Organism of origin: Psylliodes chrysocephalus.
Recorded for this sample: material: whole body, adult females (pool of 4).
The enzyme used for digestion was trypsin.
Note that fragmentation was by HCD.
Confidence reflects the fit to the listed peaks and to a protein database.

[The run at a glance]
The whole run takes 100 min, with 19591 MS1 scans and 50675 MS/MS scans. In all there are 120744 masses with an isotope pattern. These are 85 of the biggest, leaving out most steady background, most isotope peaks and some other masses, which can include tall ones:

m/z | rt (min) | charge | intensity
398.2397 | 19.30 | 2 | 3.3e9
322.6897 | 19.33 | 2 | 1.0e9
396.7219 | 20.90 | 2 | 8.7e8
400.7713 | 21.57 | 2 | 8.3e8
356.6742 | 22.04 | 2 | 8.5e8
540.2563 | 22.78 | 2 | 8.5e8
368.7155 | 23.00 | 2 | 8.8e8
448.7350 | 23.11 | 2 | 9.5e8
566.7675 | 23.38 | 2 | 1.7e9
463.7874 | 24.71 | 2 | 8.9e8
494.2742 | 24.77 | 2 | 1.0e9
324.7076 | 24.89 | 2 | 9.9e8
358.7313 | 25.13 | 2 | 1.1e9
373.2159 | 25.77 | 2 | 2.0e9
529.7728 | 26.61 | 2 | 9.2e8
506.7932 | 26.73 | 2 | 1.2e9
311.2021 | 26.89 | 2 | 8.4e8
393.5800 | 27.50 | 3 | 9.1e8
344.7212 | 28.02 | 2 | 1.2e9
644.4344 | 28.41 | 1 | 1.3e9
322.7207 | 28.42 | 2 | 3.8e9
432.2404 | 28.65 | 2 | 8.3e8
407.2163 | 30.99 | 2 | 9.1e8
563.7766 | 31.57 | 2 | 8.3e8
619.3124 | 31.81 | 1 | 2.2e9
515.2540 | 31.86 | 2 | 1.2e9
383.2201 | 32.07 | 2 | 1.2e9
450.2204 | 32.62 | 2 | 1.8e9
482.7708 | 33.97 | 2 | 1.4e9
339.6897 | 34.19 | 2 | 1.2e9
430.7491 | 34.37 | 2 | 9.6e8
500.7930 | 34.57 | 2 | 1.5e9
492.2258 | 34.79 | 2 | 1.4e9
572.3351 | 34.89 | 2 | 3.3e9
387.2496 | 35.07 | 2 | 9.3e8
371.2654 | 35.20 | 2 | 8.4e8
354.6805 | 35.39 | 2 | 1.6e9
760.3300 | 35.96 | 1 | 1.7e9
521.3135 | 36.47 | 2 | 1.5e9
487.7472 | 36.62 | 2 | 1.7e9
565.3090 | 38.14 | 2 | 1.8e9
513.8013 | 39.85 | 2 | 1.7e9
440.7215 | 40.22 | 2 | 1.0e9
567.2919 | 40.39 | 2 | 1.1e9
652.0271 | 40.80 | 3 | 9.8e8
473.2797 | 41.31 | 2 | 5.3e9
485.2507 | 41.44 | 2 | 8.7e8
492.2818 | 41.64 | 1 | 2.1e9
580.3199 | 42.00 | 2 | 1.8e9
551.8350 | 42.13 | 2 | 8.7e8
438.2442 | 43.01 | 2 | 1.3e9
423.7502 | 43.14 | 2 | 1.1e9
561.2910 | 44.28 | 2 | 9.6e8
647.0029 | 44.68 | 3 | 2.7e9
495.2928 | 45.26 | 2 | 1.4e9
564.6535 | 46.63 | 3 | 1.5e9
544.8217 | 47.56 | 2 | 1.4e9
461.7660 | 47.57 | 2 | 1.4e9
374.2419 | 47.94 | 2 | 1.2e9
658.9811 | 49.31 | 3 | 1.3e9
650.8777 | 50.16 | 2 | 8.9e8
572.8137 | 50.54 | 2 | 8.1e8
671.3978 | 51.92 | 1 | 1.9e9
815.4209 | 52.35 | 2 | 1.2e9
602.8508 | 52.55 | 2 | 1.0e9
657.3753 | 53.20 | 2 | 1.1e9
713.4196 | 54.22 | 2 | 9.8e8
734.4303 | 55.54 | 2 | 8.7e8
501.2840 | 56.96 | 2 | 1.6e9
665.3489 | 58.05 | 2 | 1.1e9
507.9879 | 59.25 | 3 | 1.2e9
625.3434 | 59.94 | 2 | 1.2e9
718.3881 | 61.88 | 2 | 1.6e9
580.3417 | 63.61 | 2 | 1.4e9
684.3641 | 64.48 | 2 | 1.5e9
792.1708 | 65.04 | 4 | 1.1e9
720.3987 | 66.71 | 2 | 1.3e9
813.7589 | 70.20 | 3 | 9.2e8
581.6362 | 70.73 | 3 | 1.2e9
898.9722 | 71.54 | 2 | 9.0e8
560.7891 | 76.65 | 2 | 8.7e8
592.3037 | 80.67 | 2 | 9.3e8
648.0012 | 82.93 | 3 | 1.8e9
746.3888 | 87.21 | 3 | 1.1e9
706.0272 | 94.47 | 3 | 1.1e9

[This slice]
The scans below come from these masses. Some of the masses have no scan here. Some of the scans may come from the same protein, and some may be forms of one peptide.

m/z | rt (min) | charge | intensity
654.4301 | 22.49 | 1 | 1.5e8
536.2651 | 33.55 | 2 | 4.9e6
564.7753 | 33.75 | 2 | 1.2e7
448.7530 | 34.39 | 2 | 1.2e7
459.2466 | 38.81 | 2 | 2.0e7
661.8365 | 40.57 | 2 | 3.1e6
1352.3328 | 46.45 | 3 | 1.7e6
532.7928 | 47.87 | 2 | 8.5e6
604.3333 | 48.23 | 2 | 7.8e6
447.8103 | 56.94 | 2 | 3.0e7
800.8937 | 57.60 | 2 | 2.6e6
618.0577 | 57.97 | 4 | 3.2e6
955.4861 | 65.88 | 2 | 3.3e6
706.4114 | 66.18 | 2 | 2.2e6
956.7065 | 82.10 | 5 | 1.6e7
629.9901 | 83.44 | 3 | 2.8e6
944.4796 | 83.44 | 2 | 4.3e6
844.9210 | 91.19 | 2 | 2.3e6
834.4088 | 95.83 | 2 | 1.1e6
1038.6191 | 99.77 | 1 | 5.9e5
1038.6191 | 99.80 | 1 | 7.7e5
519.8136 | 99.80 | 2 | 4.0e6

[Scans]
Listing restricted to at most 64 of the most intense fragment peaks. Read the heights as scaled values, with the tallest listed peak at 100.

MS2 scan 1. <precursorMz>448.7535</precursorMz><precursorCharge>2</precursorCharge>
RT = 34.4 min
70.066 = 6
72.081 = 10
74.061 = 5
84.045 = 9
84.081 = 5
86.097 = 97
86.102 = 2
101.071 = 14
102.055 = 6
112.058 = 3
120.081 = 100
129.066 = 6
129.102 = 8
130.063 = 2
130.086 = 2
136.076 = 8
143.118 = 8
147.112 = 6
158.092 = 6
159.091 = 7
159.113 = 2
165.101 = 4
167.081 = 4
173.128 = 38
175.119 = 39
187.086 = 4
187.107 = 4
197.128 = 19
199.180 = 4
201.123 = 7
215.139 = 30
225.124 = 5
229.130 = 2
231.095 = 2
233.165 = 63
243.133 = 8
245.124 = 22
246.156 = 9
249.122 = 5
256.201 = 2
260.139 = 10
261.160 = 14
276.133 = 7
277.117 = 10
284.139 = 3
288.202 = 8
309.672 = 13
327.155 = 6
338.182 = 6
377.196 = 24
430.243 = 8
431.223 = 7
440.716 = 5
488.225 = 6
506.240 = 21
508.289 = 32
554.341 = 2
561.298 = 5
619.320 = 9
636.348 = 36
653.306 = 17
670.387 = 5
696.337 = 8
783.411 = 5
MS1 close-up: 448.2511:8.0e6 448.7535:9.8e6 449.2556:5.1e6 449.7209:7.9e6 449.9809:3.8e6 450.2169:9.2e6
Likeliest peptide: LFQGLYR (prob. 95%)
From: Insulin-like growth factor-binding protein complex acid labile subunit (PSYICH_LOCUS2469, A0A9P0CKG2)
Labelled peaks:
y1 175.12
y2 338.18
y4 508.29
y5 636.35
y6 783.41
b2 261.16
y1-NH3 158.09
y5-NH3 619.32
a2 233.17
FQ internal 276.13
Q-NH3 immonium 84.05
L/I immonium 86.10
Q immonium 101.07
F immonium 120.08
Y immonium 136.08

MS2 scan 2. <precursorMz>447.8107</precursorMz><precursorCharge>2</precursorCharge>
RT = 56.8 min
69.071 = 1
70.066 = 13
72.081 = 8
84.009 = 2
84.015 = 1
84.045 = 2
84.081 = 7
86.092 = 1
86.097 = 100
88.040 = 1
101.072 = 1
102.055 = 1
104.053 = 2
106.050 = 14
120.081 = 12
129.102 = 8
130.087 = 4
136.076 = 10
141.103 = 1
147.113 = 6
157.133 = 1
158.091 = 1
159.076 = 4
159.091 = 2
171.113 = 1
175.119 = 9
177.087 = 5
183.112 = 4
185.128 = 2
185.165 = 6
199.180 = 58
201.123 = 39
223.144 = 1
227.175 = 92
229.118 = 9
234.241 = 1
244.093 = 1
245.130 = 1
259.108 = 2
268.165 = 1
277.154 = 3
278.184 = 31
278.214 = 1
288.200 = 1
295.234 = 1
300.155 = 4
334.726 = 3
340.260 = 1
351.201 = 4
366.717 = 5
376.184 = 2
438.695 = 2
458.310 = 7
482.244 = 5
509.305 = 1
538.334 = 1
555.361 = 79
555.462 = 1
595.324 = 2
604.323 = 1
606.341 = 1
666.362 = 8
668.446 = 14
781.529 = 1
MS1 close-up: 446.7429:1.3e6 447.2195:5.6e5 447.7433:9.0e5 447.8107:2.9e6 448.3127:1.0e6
Likeliest peptide: ILIPGILR (prob. 98%)
From: Uncharacterized protein (PSYICH_LOCUS3614, A0A9P0CPY9)
Labelled peaks:
y1 175.12
y2 288.20
y4 458.31
y5 555.36
y5++ 278.18
y6 668.45
y6++ 334.73
y7 781.53
b2 227.18
b3 340.26
y1-NH3 158.09
y5-NH3 538.33
a2 199.18
GI internal 171.11
IPG internal 268.17
P immonium 70.07
L/I immonium 86.10

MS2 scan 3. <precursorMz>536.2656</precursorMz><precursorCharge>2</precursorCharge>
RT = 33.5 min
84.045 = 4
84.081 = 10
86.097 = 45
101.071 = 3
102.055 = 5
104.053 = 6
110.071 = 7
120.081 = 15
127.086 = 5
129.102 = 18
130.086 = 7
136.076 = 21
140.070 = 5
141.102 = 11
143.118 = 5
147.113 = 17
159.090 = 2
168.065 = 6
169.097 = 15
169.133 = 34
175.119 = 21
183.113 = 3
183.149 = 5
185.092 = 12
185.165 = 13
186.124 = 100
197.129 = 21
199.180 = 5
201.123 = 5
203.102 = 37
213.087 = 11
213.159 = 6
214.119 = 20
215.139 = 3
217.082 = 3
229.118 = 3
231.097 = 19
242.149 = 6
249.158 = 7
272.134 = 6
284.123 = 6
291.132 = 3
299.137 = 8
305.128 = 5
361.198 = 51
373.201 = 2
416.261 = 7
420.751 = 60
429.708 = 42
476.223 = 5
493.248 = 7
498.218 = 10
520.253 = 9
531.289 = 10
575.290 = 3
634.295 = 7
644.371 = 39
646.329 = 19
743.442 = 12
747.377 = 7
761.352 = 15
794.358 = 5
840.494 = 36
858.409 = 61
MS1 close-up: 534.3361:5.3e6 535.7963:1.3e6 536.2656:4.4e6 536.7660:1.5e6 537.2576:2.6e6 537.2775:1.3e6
Likeliest peptide: NVPDAVDWR (prob. 99%)
From: Uncharacterized protein (PSYICH_LOCUS2108, A0A9P0G7K0)
Labelled peaks:
y1 175.12
y2 361.20
y3 476.22
y4 575.29
y5 646.33
y6 761.35
y7 858.41
y7++ 429.71
b2 214.12
a2 186.12
PDA internal 284.12
PDAVD internal 498.22
W immonium 159.09

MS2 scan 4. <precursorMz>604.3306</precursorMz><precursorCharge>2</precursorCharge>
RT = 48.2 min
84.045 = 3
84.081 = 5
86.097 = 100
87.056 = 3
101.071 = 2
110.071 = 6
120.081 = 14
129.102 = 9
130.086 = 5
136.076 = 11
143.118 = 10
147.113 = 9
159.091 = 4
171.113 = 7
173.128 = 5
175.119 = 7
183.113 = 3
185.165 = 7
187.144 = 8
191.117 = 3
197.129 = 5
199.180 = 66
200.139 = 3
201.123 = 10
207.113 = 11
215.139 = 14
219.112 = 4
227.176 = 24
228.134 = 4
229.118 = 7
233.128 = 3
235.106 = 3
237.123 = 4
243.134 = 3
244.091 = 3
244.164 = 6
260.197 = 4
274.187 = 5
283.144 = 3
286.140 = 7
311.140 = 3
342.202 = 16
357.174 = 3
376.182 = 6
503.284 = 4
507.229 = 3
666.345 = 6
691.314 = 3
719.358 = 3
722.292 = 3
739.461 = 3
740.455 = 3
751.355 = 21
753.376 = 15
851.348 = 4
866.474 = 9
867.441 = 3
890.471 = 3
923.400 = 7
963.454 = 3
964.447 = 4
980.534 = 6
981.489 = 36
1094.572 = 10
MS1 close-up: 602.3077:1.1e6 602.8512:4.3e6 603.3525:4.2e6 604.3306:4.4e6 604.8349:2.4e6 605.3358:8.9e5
Likeliest peptide: ILDLSYNELK (prob. 99%)
From: Insulin-like growth factor-binding protein complex acid labile subunit (PSYICH_LOCUS2469, A0A9P0CKG2)
Labelled peaks:
y1 147.11
y2 260.20
y4 503.28
y5 666.35
y6 753.38
y8 981.49
y9 1094.57
b2 227.18
b3 342.20
y1-H2O 129.10
y1-NH3 130.09
a2 199.18
LS-CO internal 173.13
LS-H2O internal 183.11
LS internal 201.12
EL-CO internal 215.14
LD internal 229.12
EL internal 243.13
NE internal 244.09
NEL internal 357.17
E-H2O immonium 84.05
K-NH3 immonium 84.08
L/I immonium 86.10
N immonium 87.06
Y immonium 136.08

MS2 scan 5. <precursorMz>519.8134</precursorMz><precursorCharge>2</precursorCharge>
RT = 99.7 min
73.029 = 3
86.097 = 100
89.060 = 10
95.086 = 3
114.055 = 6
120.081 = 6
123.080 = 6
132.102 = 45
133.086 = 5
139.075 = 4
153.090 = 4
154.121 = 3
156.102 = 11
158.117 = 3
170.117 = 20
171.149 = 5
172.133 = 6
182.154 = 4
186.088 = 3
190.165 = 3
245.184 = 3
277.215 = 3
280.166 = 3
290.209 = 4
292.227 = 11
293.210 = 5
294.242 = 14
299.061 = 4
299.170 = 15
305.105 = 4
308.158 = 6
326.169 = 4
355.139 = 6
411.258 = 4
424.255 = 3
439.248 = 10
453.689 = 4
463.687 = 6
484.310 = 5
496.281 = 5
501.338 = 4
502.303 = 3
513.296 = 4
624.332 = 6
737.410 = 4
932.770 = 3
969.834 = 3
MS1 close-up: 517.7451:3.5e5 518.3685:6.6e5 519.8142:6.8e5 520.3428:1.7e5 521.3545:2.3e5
Likeliest peptide: (pyro)-QTLLGQLGLI (prob. 99%)
From: GRIP domain-containing protein (PSYICH_LOCUS10100, A0A9P0D2L2)
Labelled peaks:
y1 132.10
y2 245.18
b3 326.17
b4 439.25
b5 496.28
b6 624.33
b7 737.41
b3-H2O 308.16
a4 411.26
GQ internal 186.09
LGQ internal 299.17
L/I immonium 86.10

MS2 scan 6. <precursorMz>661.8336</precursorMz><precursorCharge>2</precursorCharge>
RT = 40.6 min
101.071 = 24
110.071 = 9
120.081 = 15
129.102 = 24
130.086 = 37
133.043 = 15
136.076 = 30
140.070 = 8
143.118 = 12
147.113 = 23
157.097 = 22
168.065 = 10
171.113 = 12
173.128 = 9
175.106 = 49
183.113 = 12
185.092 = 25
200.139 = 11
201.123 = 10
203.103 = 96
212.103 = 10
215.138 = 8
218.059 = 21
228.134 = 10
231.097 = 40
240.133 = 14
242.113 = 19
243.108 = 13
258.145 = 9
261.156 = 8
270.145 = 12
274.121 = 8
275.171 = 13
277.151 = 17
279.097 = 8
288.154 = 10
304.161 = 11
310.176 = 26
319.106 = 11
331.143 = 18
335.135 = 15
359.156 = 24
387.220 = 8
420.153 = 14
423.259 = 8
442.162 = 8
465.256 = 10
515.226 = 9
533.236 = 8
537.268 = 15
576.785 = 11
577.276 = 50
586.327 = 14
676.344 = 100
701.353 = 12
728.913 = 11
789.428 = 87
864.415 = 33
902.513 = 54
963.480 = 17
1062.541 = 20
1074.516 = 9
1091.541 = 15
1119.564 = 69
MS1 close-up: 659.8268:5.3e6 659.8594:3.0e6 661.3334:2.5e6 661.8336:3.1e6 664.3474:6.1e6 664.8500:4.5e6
Likeliest peptide: TTGC(cam)LIVC(cam)IER isolated at M+1 (prob. 99%)
From: Uncharacterized protein (PSYICH_LOCUS3614, A0A9P0CPY9)
Labelled peaks:
y2 304.16
y4 577.28
y5 676.34
y6 789.43
y7 902.51
y8 1062.54
y9 1119.56
b2 203.10
b4 420.15
b5 533.24
b2-H2O 185.09
b3-H2O 242.11
b5-H2O 515.23
a2 175.11
GC(cam) internal 218.06
C(cam)L internal 274.12
TGC(cam) internal 319.11
GC(cam)L internal 331.14
C(cam) immonium 133.04

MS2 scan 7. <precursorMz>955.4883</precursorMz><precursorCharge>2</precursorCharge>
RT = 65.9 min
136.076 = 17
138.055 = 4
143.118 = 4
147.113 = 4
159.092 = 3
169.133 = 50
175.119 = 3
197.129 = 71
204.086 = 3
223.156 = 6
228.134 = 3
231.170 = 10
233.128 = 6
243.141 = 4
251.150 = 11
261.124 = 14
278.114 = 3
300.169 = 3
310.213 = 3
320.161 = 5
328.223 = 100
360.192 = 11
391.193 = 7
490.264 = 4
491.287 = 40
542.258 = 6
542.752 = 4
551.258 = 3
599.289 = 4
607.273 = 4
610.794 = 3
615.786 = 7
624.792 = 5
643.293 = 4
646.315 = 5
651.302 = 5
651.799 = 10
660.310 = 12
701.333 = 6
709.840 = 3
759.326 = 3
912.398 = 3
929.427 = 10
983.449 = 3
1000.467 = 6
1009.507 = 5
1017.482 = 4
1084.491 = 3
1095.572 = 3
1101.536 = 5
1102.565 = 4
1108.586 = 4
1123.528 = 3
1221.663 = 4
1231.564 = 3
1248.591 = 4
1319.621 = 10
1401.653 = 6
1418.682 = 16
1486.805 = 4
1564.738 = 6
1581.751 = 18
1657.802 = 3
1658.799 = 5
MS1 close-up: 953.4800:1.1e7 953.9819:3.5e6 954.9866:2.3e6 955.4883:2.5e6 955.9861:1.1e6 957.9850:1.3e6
Likeliest peptide: NKNNQC(cam)GIATFAVYPVL isolated at M+1 (prob. 99%)
From: Uncharacterized protein (PSYICH_LOCUS2108, A0A9P0G7K0)
Labelled peaks:
y2 231.17
y3 328.22
y4 491.29
b5 599.29
b6 759.33
b8 929.43
b9 1000.47
b10++ 551.26
b11 1248.59
b11++ 624.79
b12 1319.62
b12++ 660.31
b13 1418.68
b13++ 709.84
b14 1581.75
y3-H2O 310.21
b8-NH3 912.40
b9-NH3 983.45
b10-NH3 1084.49
b10-H2O++ 542.26
b10-NH3++ 542.75
b11-NH3 1231.56
b11-H2O++ 615.79
b12-H2O++ 651.30
b12-NH3++ 651.80
b13-NH3 1401.65
b13-NH3++ 701.33
b14-NH3 1564.74
PV-CO internal 169.13
PV internal 197.13
YP-CO internal 233.13
YP internal 261.12
ATF internal 320.16
VYP internal 360.19
Y immonium 136.08

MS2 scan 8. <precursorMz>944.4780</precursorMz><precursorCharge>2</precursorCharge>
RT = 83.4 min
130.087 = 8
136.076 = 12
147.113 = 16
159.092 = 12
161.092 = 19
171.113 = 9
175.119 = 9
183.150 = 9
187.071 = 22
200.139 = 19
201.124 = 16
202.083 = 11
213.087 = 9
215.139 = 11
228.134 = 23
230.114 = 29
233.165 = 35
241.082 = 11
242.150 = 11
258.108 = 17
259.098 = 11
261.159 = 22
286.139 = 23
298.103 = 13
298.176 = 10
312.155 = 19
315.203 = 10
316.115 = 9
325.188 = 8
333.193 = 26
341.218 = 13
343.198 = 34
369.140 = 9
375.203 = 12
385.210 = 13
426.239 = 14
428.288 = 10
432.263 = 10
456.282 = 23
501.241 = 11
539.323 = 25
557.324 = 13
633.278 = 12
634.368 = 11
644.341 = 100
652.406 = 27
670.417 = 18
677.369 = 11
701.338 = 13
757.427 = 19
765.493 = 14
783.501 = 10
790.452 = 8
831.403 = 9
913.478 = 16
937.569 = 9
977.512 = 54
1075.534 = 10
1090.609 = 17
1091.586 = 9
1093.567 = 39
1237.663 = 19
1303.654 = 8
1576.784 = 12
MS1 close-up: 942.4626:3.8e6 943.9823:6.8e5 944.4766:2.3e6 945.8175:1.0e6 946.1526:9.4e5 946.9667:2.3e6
Likeliest peptide: FLNSGMFIGYIPDVWK isolated at M+1 (prob. 99%)
From: Fe2OG dioxygenase domain-containing protein (PSYICH_LOCUS13882, A0A9P0GJZ7)
Labelled peaks:
y1 147.11
y2 333.19
y3 432.26
y5 644.34
y6 757.43
y8 977.51
y10 1237.66
b2 261.16
b3 375.20
y1-NH3 130.09
b5-H2O 501.24
b6-NH3 633.28
a2 233.17
PDV internal 312.16
Y immonium 136.08
W immonium 159.09

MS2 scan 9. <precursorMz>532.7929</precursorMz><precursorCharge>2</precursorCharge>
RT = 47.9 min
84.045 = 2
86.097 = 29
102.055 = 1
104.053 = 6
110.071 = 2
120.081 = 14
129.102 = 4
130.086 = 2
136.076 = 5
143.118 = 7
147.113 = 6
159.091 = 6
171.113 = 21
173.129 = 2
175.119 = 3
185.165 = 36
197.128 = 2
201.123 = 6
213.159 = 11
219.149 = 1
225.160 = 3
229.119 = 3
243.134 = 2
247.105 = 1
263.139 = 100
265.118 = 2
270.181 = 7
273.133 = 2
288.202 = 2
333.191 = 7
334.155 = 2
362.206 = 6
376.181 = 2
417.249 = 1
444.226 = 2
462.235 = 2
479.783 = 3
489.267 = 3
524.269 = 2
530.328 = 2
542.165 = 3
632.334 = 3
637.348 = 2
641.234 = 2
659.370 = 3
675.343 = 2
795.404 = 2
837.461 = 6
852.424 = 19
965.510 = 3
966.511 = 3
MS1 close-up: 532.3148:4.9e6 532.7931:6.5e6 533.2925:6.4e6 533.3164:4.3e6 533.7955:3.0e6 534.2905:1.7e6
Likeliest peptide: VLGYGLEWK (prob. 99%)
From: Fe2OG dioxygenase domain-containing protein (PSYICH_LOCUS13882, A0A9P0GJZ7)
Labelled peaks:
y1 147.11
y2 333.19
y3 462.24
y5 632.33
y6 795.40
y7 852.42
y8 965.51
b2 213.16
b3 270.18
y1-H2O 129.10
y1-NH3 130.09
y3-H2O 444.23
a2 185.17
E-H2O immonium 84.05
L/I immonium 86.10
E immonium 102.06
Y immonium 136.08
W immonium 159.09
y8 iso1 966.51
Probable second peptide in the scan: HC(cam)DEVMFWINDK (3+), giving y3 376.18, y4 489.27, b4 542.17, b5 641.23, y5 675.34

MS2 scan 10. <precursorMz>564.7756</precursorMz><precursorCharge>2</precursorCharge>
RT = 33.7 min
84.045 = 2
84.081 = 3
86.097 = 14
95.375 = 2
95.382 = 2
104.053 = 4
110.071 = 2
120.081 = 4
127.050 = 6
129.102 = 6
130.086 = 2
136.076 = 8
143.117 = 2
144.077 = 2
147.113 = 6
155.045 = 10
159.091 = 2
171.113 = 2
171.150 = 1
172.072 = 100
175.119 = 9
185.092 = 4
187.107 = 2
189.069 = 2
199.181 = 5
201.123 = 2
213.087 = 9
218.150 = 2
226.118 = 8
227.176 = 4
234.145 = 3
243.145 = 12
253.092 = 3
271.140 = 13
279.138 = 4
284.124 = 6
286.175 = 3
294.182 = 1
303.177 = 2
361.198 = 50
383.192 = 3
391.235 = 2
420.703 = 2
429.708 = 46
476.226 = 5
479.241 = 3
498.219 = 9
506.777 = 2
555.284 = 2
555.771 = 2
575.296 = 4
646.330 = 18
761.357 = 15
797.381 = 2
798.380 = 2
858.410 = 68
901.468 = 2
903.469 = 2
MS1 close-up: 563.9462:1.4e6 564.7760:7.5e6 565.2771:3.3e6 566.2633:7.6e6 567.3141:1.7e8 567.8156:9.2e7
Compared with scan 3, this peptide measures about 57.02 Da heavier. The peaks in common include that scan's y1, y2, y3, y4, y5, y6, y7 and y7++. Moved by the same mass: that scan's b2 to 271.14 (b3 here).
Likeliest peptide: GNVPDAVDWR (prob. 99%)
From: Uncharacterized protein (PSYICH_LOCUS2108, A0A9P0G7K0)
Labelled peaks:
y1 175.12
y2 361.20
y3 476.23
y4 575.30
y5 646.33
y6 761.36
y7 858.41
y7++ 429.71
y8++ 479.24
b2 172.07
b3 271.14
y7-H2O++ 420.70
b2-NH3 155.05
a2 144.08
a3 243.15
precursor-H2O++ 555.77
AV-CO internal 143.12
AV internal 171.11
PD-CO internal 185.09
PD internal 213.09
PDA internal 284.12
VPDA internal 383.19
PDAVD internal 498.22
W immonium 159.09

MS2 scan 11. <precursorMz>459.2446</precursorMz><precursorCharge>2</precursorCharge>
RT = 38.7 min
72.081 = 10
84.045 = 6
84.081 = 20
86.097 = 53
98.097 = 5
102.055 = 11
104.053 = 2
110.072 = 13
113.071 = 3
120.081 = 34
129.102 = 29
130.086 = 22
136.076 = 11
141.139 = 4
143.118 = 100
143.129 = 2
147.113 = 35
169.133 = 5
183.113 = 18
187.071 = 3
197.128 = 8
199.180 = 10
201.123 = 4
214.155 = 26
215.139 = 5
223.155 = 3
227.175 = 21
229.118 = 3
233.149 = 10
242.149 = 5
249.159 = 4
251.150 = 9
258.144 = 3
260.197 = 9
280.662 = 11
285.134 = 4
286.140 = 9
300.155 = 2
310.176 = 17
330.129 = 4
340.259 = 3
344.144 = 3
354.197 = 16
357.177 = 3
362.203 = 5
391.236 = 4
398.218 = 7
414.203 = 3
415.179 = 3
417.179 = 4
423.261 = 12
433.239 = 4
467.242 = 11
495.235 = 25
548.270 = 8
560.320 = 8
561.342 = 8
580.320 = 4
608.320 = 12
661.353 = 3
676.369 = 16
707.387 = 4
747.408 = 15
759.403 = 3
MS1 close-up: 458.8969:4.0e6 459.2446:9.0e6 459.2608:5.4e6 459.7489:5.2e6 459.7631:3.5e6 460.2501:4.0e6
Likeliest peptide: (pyro)-QVFHLYK (prob. 90%)
From: Uncharacterized protein (PSYICH_LOCUS2108, A0A9P0G7K0)
Labelled peaks:
y1 147.11
y2 310.18
y3 423.26
y4 560.32
y4++ 280.66
y5 707.39
y5++ 354.20
b4 495.24
b5 608.32
y1-H2O 129.10
y1-NH3 130.09
a1 84.05
a2 183.11
a4 467.24
a5 580.32
HL-CO internal 223.16
HL internal 251.15
FH internal 285.13
FHL internal 398.22
V immonium 72.08
K-NH3 immonium 84.08
L/I immonium 86.10
H immonium 110.07
F immonium 120.08
Y immonium 136.08
Probable second peptide in the scan: VDDLAAELDASQK (3+), giving b3 330.13, y3 362.20, y4 433.24, y5 548.27, y6 661.35

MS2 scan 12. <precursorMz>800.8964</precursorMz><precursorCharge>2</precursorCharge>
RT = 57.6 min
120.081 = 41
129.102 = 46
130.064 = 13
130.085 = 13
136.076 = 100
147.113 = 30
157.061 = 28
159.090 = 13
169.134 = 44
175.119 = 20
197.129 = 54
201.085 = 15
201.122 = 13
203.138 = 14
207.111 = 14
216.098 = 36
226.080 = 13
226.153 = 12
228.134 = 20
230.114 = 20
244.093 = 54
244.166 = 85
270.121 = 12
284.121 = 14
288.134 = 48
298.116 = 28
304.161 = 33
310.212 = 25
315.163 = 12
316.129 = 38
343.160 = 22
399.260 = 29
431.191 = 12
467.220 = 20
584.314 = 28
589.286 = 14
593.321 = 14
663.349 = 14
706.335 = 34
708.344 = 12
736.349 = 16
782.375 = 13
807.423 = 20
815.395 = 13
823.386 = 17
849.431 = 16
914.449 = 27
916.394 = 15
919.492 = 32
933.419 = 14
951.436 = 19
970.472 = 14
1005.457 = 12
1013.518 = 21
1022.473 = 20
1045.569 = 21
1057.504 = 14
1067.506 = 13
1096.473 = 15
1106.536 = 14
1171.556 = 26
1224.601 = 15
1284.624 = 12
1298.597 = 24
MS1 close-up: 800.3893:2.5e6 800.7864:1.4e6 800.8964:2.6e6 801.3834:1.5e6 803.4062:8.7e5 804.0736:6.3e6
Likeliest peptide: EWLNSYVDYSVPK isolated at M+1 (prob. 90%)
From: Uncharacterized protein (PSYICH_LOCUS3614, A0A9P0CPY9)
Labelled peaks:
y1 147.11
y2 244.17
y5 593.32
y6 708.34
y7 807.42
y8 970.47
y9 1057.50
y10 1171.56
y11 1284.62
b2 316.13
y1-H2O 129.10
y1-NH3 130.09
y2-H2O 226.15
b2-H2O 298.12
a2 288.13
LNS internal 315.16
Y immonium 136.08
W immonium 159.09

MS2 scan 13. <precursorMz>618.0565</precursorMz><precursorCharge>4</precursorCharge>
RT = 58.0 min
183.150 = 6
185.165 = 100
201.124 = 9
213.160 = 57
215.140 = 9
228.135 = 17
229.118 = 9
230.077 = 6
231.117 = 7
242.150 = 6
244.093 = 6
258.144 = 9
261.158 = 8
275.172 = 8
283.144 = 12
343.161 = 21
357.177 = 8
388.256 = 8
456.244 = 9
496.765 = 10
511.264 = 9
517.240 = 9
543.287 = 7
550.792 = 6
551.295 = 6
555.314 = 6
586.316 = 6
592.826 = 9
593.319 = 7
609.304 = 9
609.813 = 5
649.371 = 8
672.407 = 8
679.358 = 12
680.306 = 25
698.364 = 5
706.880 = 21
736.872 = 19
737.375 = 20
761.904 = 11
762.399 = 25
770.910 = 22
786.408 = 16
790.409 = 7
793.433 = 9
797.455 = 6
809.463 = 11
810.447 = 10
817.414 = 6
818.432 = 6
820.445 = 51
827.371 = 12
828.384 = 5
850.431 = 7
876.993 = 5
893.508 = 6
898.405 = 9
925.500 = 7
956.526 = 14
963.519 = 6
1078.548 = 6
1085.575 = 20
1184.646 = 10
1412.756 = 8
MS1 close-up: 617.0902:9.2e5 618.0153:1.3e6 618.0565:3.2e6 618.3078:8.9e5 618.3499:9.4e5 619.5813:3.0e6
Likeliest peptide: KC(cam)DIYFAVDSVAHIDNPYTLK (prob. 99%)
From: Fe2OG dioxygenase domain-containing protein (PSYICH_LOCUS13882, A0A9P0GJZ7)
Labelled peaks:
y7 850.43
y8 963.52
y9++ 550.79
y10++ 586.32
y12++ 679.36
y13++ 736.87
y14++ 786.41
b4 517.24
b5 680.31
b6 827.37
b7 898.41
y9++ iso1 551.30
y13++ iso1 737.38

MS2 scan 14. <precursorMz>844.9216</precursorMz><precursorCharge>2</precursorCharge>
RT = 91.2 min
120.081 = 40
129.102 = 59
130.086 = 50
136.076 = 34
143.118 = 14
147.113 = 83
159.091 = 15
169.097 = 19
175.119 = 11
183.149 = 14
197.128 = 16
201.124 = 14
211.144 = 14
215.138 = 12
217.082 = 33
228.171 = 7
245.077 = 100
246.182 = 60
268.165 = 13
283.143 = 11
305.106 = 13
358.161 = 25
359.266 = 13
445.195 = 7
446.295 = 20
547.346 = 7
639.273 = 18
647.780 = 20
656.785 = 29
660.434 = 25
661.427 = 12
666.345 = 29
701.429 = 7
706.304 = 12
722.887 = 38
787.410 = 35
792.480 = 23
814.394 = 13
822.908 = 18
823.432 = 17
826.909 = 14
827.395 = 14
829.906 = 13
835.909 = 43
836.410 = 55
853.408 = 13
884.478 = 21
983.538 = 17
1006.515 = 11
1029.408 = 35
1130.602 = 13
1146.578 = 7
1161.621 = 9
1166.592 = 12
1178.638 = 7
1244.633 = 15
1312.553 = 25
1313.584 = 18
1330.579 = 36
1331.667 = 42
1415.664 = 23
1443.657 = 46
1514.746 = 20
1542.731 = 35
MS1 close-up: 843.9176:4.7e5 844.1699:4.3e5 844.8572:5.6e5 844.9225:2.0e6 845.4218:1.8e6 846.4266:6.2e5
Likeliest peptide: no confident match

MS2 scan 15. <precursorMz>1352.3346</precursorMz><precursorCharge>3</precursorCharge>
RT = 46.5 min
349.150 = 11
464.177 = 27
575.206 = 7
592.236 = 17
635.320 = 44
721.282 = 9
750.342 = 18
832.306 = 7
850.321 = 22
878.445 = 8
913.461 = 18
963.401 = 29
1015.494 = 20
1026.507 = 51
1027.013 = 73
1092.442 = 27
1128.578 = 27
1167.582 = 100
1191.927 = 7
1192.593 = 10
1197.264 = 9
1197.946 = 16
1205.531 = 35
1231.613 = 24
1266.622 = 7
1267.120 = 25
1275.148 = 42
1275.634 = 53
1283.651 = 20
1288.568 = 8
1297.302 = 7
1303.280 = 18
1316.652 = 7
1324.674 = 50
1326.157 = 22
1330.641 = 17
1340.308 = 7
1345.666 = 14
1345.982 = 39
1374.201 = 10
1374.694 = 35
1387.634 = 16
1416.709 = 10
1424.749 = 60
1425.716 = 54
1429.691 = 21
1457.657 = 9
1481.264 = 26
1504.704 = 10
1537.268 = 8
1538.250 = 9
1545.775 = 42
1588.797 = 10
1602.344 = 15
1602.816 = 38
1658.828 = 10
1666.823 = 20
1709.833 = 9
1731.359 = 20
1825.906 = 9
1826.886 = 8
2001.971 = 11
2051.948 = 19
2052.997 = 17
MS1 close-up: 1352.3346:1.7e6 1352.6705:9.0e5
Likeliest peptide: no peptide assigned

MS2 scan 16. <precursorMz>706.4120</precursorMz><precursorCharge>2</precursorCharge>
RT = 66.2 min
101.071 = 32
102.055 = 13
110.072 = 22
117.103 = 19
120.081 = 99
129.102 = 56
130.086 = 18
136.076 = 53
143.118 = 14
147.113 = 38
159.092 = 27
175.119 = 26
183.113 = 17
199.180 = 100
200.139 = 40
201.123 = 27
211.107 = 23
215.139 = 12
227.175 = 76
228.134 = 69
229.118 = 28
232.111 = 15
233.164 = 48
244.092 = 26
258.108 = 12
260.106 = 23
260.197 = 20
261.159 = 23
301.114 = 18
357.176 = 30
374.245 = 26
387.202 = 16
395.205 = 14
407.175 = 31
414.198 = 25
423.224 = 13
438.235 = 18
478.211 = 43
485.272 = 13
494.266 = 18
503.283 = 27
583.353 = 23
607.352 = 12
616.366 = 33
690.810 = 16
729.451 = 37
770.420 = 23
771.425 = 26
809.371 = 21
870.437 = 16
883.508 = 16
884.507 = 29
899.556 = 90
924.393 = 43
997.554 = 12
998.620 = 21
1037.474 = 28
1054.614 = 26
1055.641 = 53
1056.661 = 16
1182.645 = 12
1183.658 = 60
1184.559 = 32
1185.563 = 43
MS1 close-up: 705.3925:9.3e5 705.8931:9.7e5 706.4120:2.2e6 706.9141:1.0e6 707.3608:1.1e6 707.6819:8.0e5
Likeliest peptide: LDQGVGLIINELK (prob. 99%)
From: N-sulfoglucosamine sulfohydrolase (PSYICH_LOCUS7952, A0A9P0CWP3)
Labelled peaks:
y1 147.11
y2 260.20
y4 503.28
y5 616.37
y6 729.45
y8 899.56
y9 998.62
y10 1055.64
b2 229.12
b3 357.18
b4 414.20
y1-H2O 129.10
y1-NH3 130.09
y4-H2O 485.27
y11-H2O++ 583.35
b2-H2O 211.11
a2 201.12
DQG internal 301.11
Q immonium 101.07
E immonium 102.06

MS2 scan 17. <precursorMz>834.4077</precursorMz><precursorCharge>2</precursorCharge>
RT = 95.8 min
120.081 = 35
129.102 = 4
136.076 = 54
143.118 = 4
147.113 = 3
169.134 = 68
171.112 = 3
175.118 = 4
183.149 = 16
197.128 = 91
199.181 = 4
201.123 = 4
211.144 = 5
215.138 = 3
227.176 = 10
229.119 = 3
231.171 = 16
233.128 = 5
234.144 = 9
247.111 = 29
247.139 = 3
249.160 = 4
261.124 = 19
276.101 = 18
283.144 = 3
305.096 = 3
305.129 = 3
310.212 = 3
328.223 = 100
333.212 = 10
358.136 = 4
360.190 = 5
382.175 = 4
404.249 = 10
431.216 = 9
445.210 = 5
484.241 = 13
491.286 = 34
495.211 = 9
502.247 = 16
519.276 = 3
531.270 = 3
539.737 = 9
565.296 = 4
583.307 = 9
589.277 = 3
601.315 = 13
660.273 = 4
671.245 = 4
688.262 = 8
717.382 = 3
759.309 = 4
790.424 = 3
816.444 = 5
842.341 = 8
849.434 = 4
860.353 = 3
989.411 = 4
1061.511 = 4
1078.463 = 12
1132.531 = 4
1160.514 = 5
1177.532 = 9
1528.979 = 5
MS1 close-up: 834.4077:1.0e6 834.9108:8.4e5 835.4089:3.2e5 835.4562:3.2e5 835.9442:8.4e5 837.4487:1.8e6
Likeliest peptide: NN(deam)QC(cam)GIATFAVYPVL (prob. 65%); else NNQ(deam)C(cam)GIATFAVYPVL (prob. 20%); else N(deam)NQC(cam)GIATFAVYPVL (prob. 15%)
From: Uncharacterized protein (PSYICH_LOCUS2108, A0A9P0G7K0)
Labelled peaks, taking the likeliest candidate:
y2 231.17
y3 328.22
y4 491.29
b3 358.14
b7 759.31
b8 860.35
b10 1078.46
b11 1177.53
y3-H2O 310.21
b6-NH3 671.25
b8-H2O 842.34
b9-H2O 989.41
b11-NH3 1160.51
VYP internal 360.19
F immonium 120.08
Y immonium 136.08

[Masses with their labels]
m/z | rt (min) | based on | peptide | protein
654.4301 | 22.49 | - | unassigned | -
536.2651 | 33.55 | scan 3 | NVPDAVDWR | Uncharacterized protein (A0A9P0G7K0)
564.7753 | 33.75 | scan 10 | GNVPDAVDWR | Uncharacterized protein (A0A9P0G7K0)
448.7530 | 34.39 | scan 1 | LFQGLYR | Insulin-like growth factor-binding protein complex acid labile subunit (A0A9P0CKG2)
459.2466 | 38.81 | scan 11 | (pyro)-QVFHLYK | Uncharacterized protein (A0A9P0G7K0)
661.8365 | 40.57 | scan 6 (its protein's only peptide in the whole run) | TTGC(cam)LIVC(cam)IER isolated at M+1 | Uncharacterized protein (A0A9P0CPY9) (rests on one peptide)
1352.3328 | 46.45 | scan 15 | unassigned | -
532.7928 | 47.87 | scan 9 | VLGYGLEWK | Fe2OG dioxygenase domain-containing protein (A0A9P0GJZ7)
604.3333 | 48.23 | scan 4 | ILDLSYNELK | Insulin-like growth factor-binding protein complex acid labile subunit (A0A9P0CKG2)
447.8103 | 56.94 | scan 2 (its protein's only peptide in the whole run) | ILIPGILR | Uncharacterized protein (A0A9P0CPY9) (rests on one peptide)
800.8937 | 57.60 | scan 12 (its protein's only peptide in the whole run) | EWLNSYVDYSVPK isolated at M+1 | Uncharacterized protein (A0A9P0CPY9) (rests on one peptide)
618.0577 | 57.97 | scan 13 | KC(cam)DIYFAVDSVAHIDNPYTLK | Fe2OG dioxygenase domain-containing protein (A0A9P0GJZ7)
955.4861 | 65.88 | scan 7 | NKNNQC(cam)GIATFAVYPVL isolated at M+1 | Uncharacterized protein (A0A9P0G7K0)
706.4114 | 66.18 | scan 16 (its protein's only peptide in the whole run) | LDQGVGLIINELK | N-sulfoglucosamine sulfohydrolase (A0A9P0CWP3) (rests on one peptide)
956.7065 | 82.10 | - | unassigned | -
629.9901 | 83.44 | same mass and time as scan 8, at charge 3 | FLNSGMFIGYIPDVWK isolated at M+1 | Fe2OG dioxygenase domain-containing protein (A0A9P0GJZ7)
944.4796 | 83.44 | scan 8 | FLNSGMFIGYIPDVWK isolated at M+1 | Fe2OG dioxygenase domain-containing protein (A0A9P0GJZ7)
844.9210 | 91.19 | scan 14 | unassigned | -
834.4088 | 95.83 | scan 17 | NN(deam)QC(cam)GIATFAVYPVL (site uncertain) | Uncharacterized protein (A0A9P0G7K0)
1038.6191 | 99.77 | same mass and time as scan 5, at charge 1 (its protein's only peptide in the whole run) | (pyro)-QTLLGQLGLI | GRIP domain-containing protein (A0A9P0D2L2) (rests on one peptide)
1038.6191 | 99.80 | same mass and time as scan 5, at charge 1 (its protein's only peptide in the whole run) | (pyro)-QTLLGQLGLI | GRIP domain-containing protein (A0A9P0D2L2) (rests on one peptide)
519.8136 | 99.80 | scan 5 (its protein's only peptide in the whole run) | (pyro)-QTLLGQLGLI | GRIP domain-containing protein (A0A9P0D2L2) (rests on one peptide)

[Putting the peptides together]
- Scans 1 and 4: 2 peptides of Insulin-like growth factor-binding protein complex acid labile subunit (PSYICH_LOCUS2469, A0A9P0CKG2). These scans cover residues 183-192 and 294-300 of its 491 residues.
- Scans 2, 6 and 12: 3 peptides of Uncharacterized protein (PSYICH_LOCUS3614, A0A9P0CPY9). These scans cover residues 118-128, 304-311 and 400-412 of its 502 residues.
- Scans 3, 7, 10, 11 and 17: 5 peptides of Uncharacterized protein (PSYICH_LOCUS2108, A0A9P0G7K0). These scans cover residues 111-120, 253-259 and 314-330 of its 330 residues.
- Scans 8, 9 and 13: 3 peptides of Fe2OG dioxygenase domain-containing protein (PSYICH_LOCUS13882, A0A9P0GJZ7). These scans cover residues 54-62, 149-164 and 377-397 of its 739 residues.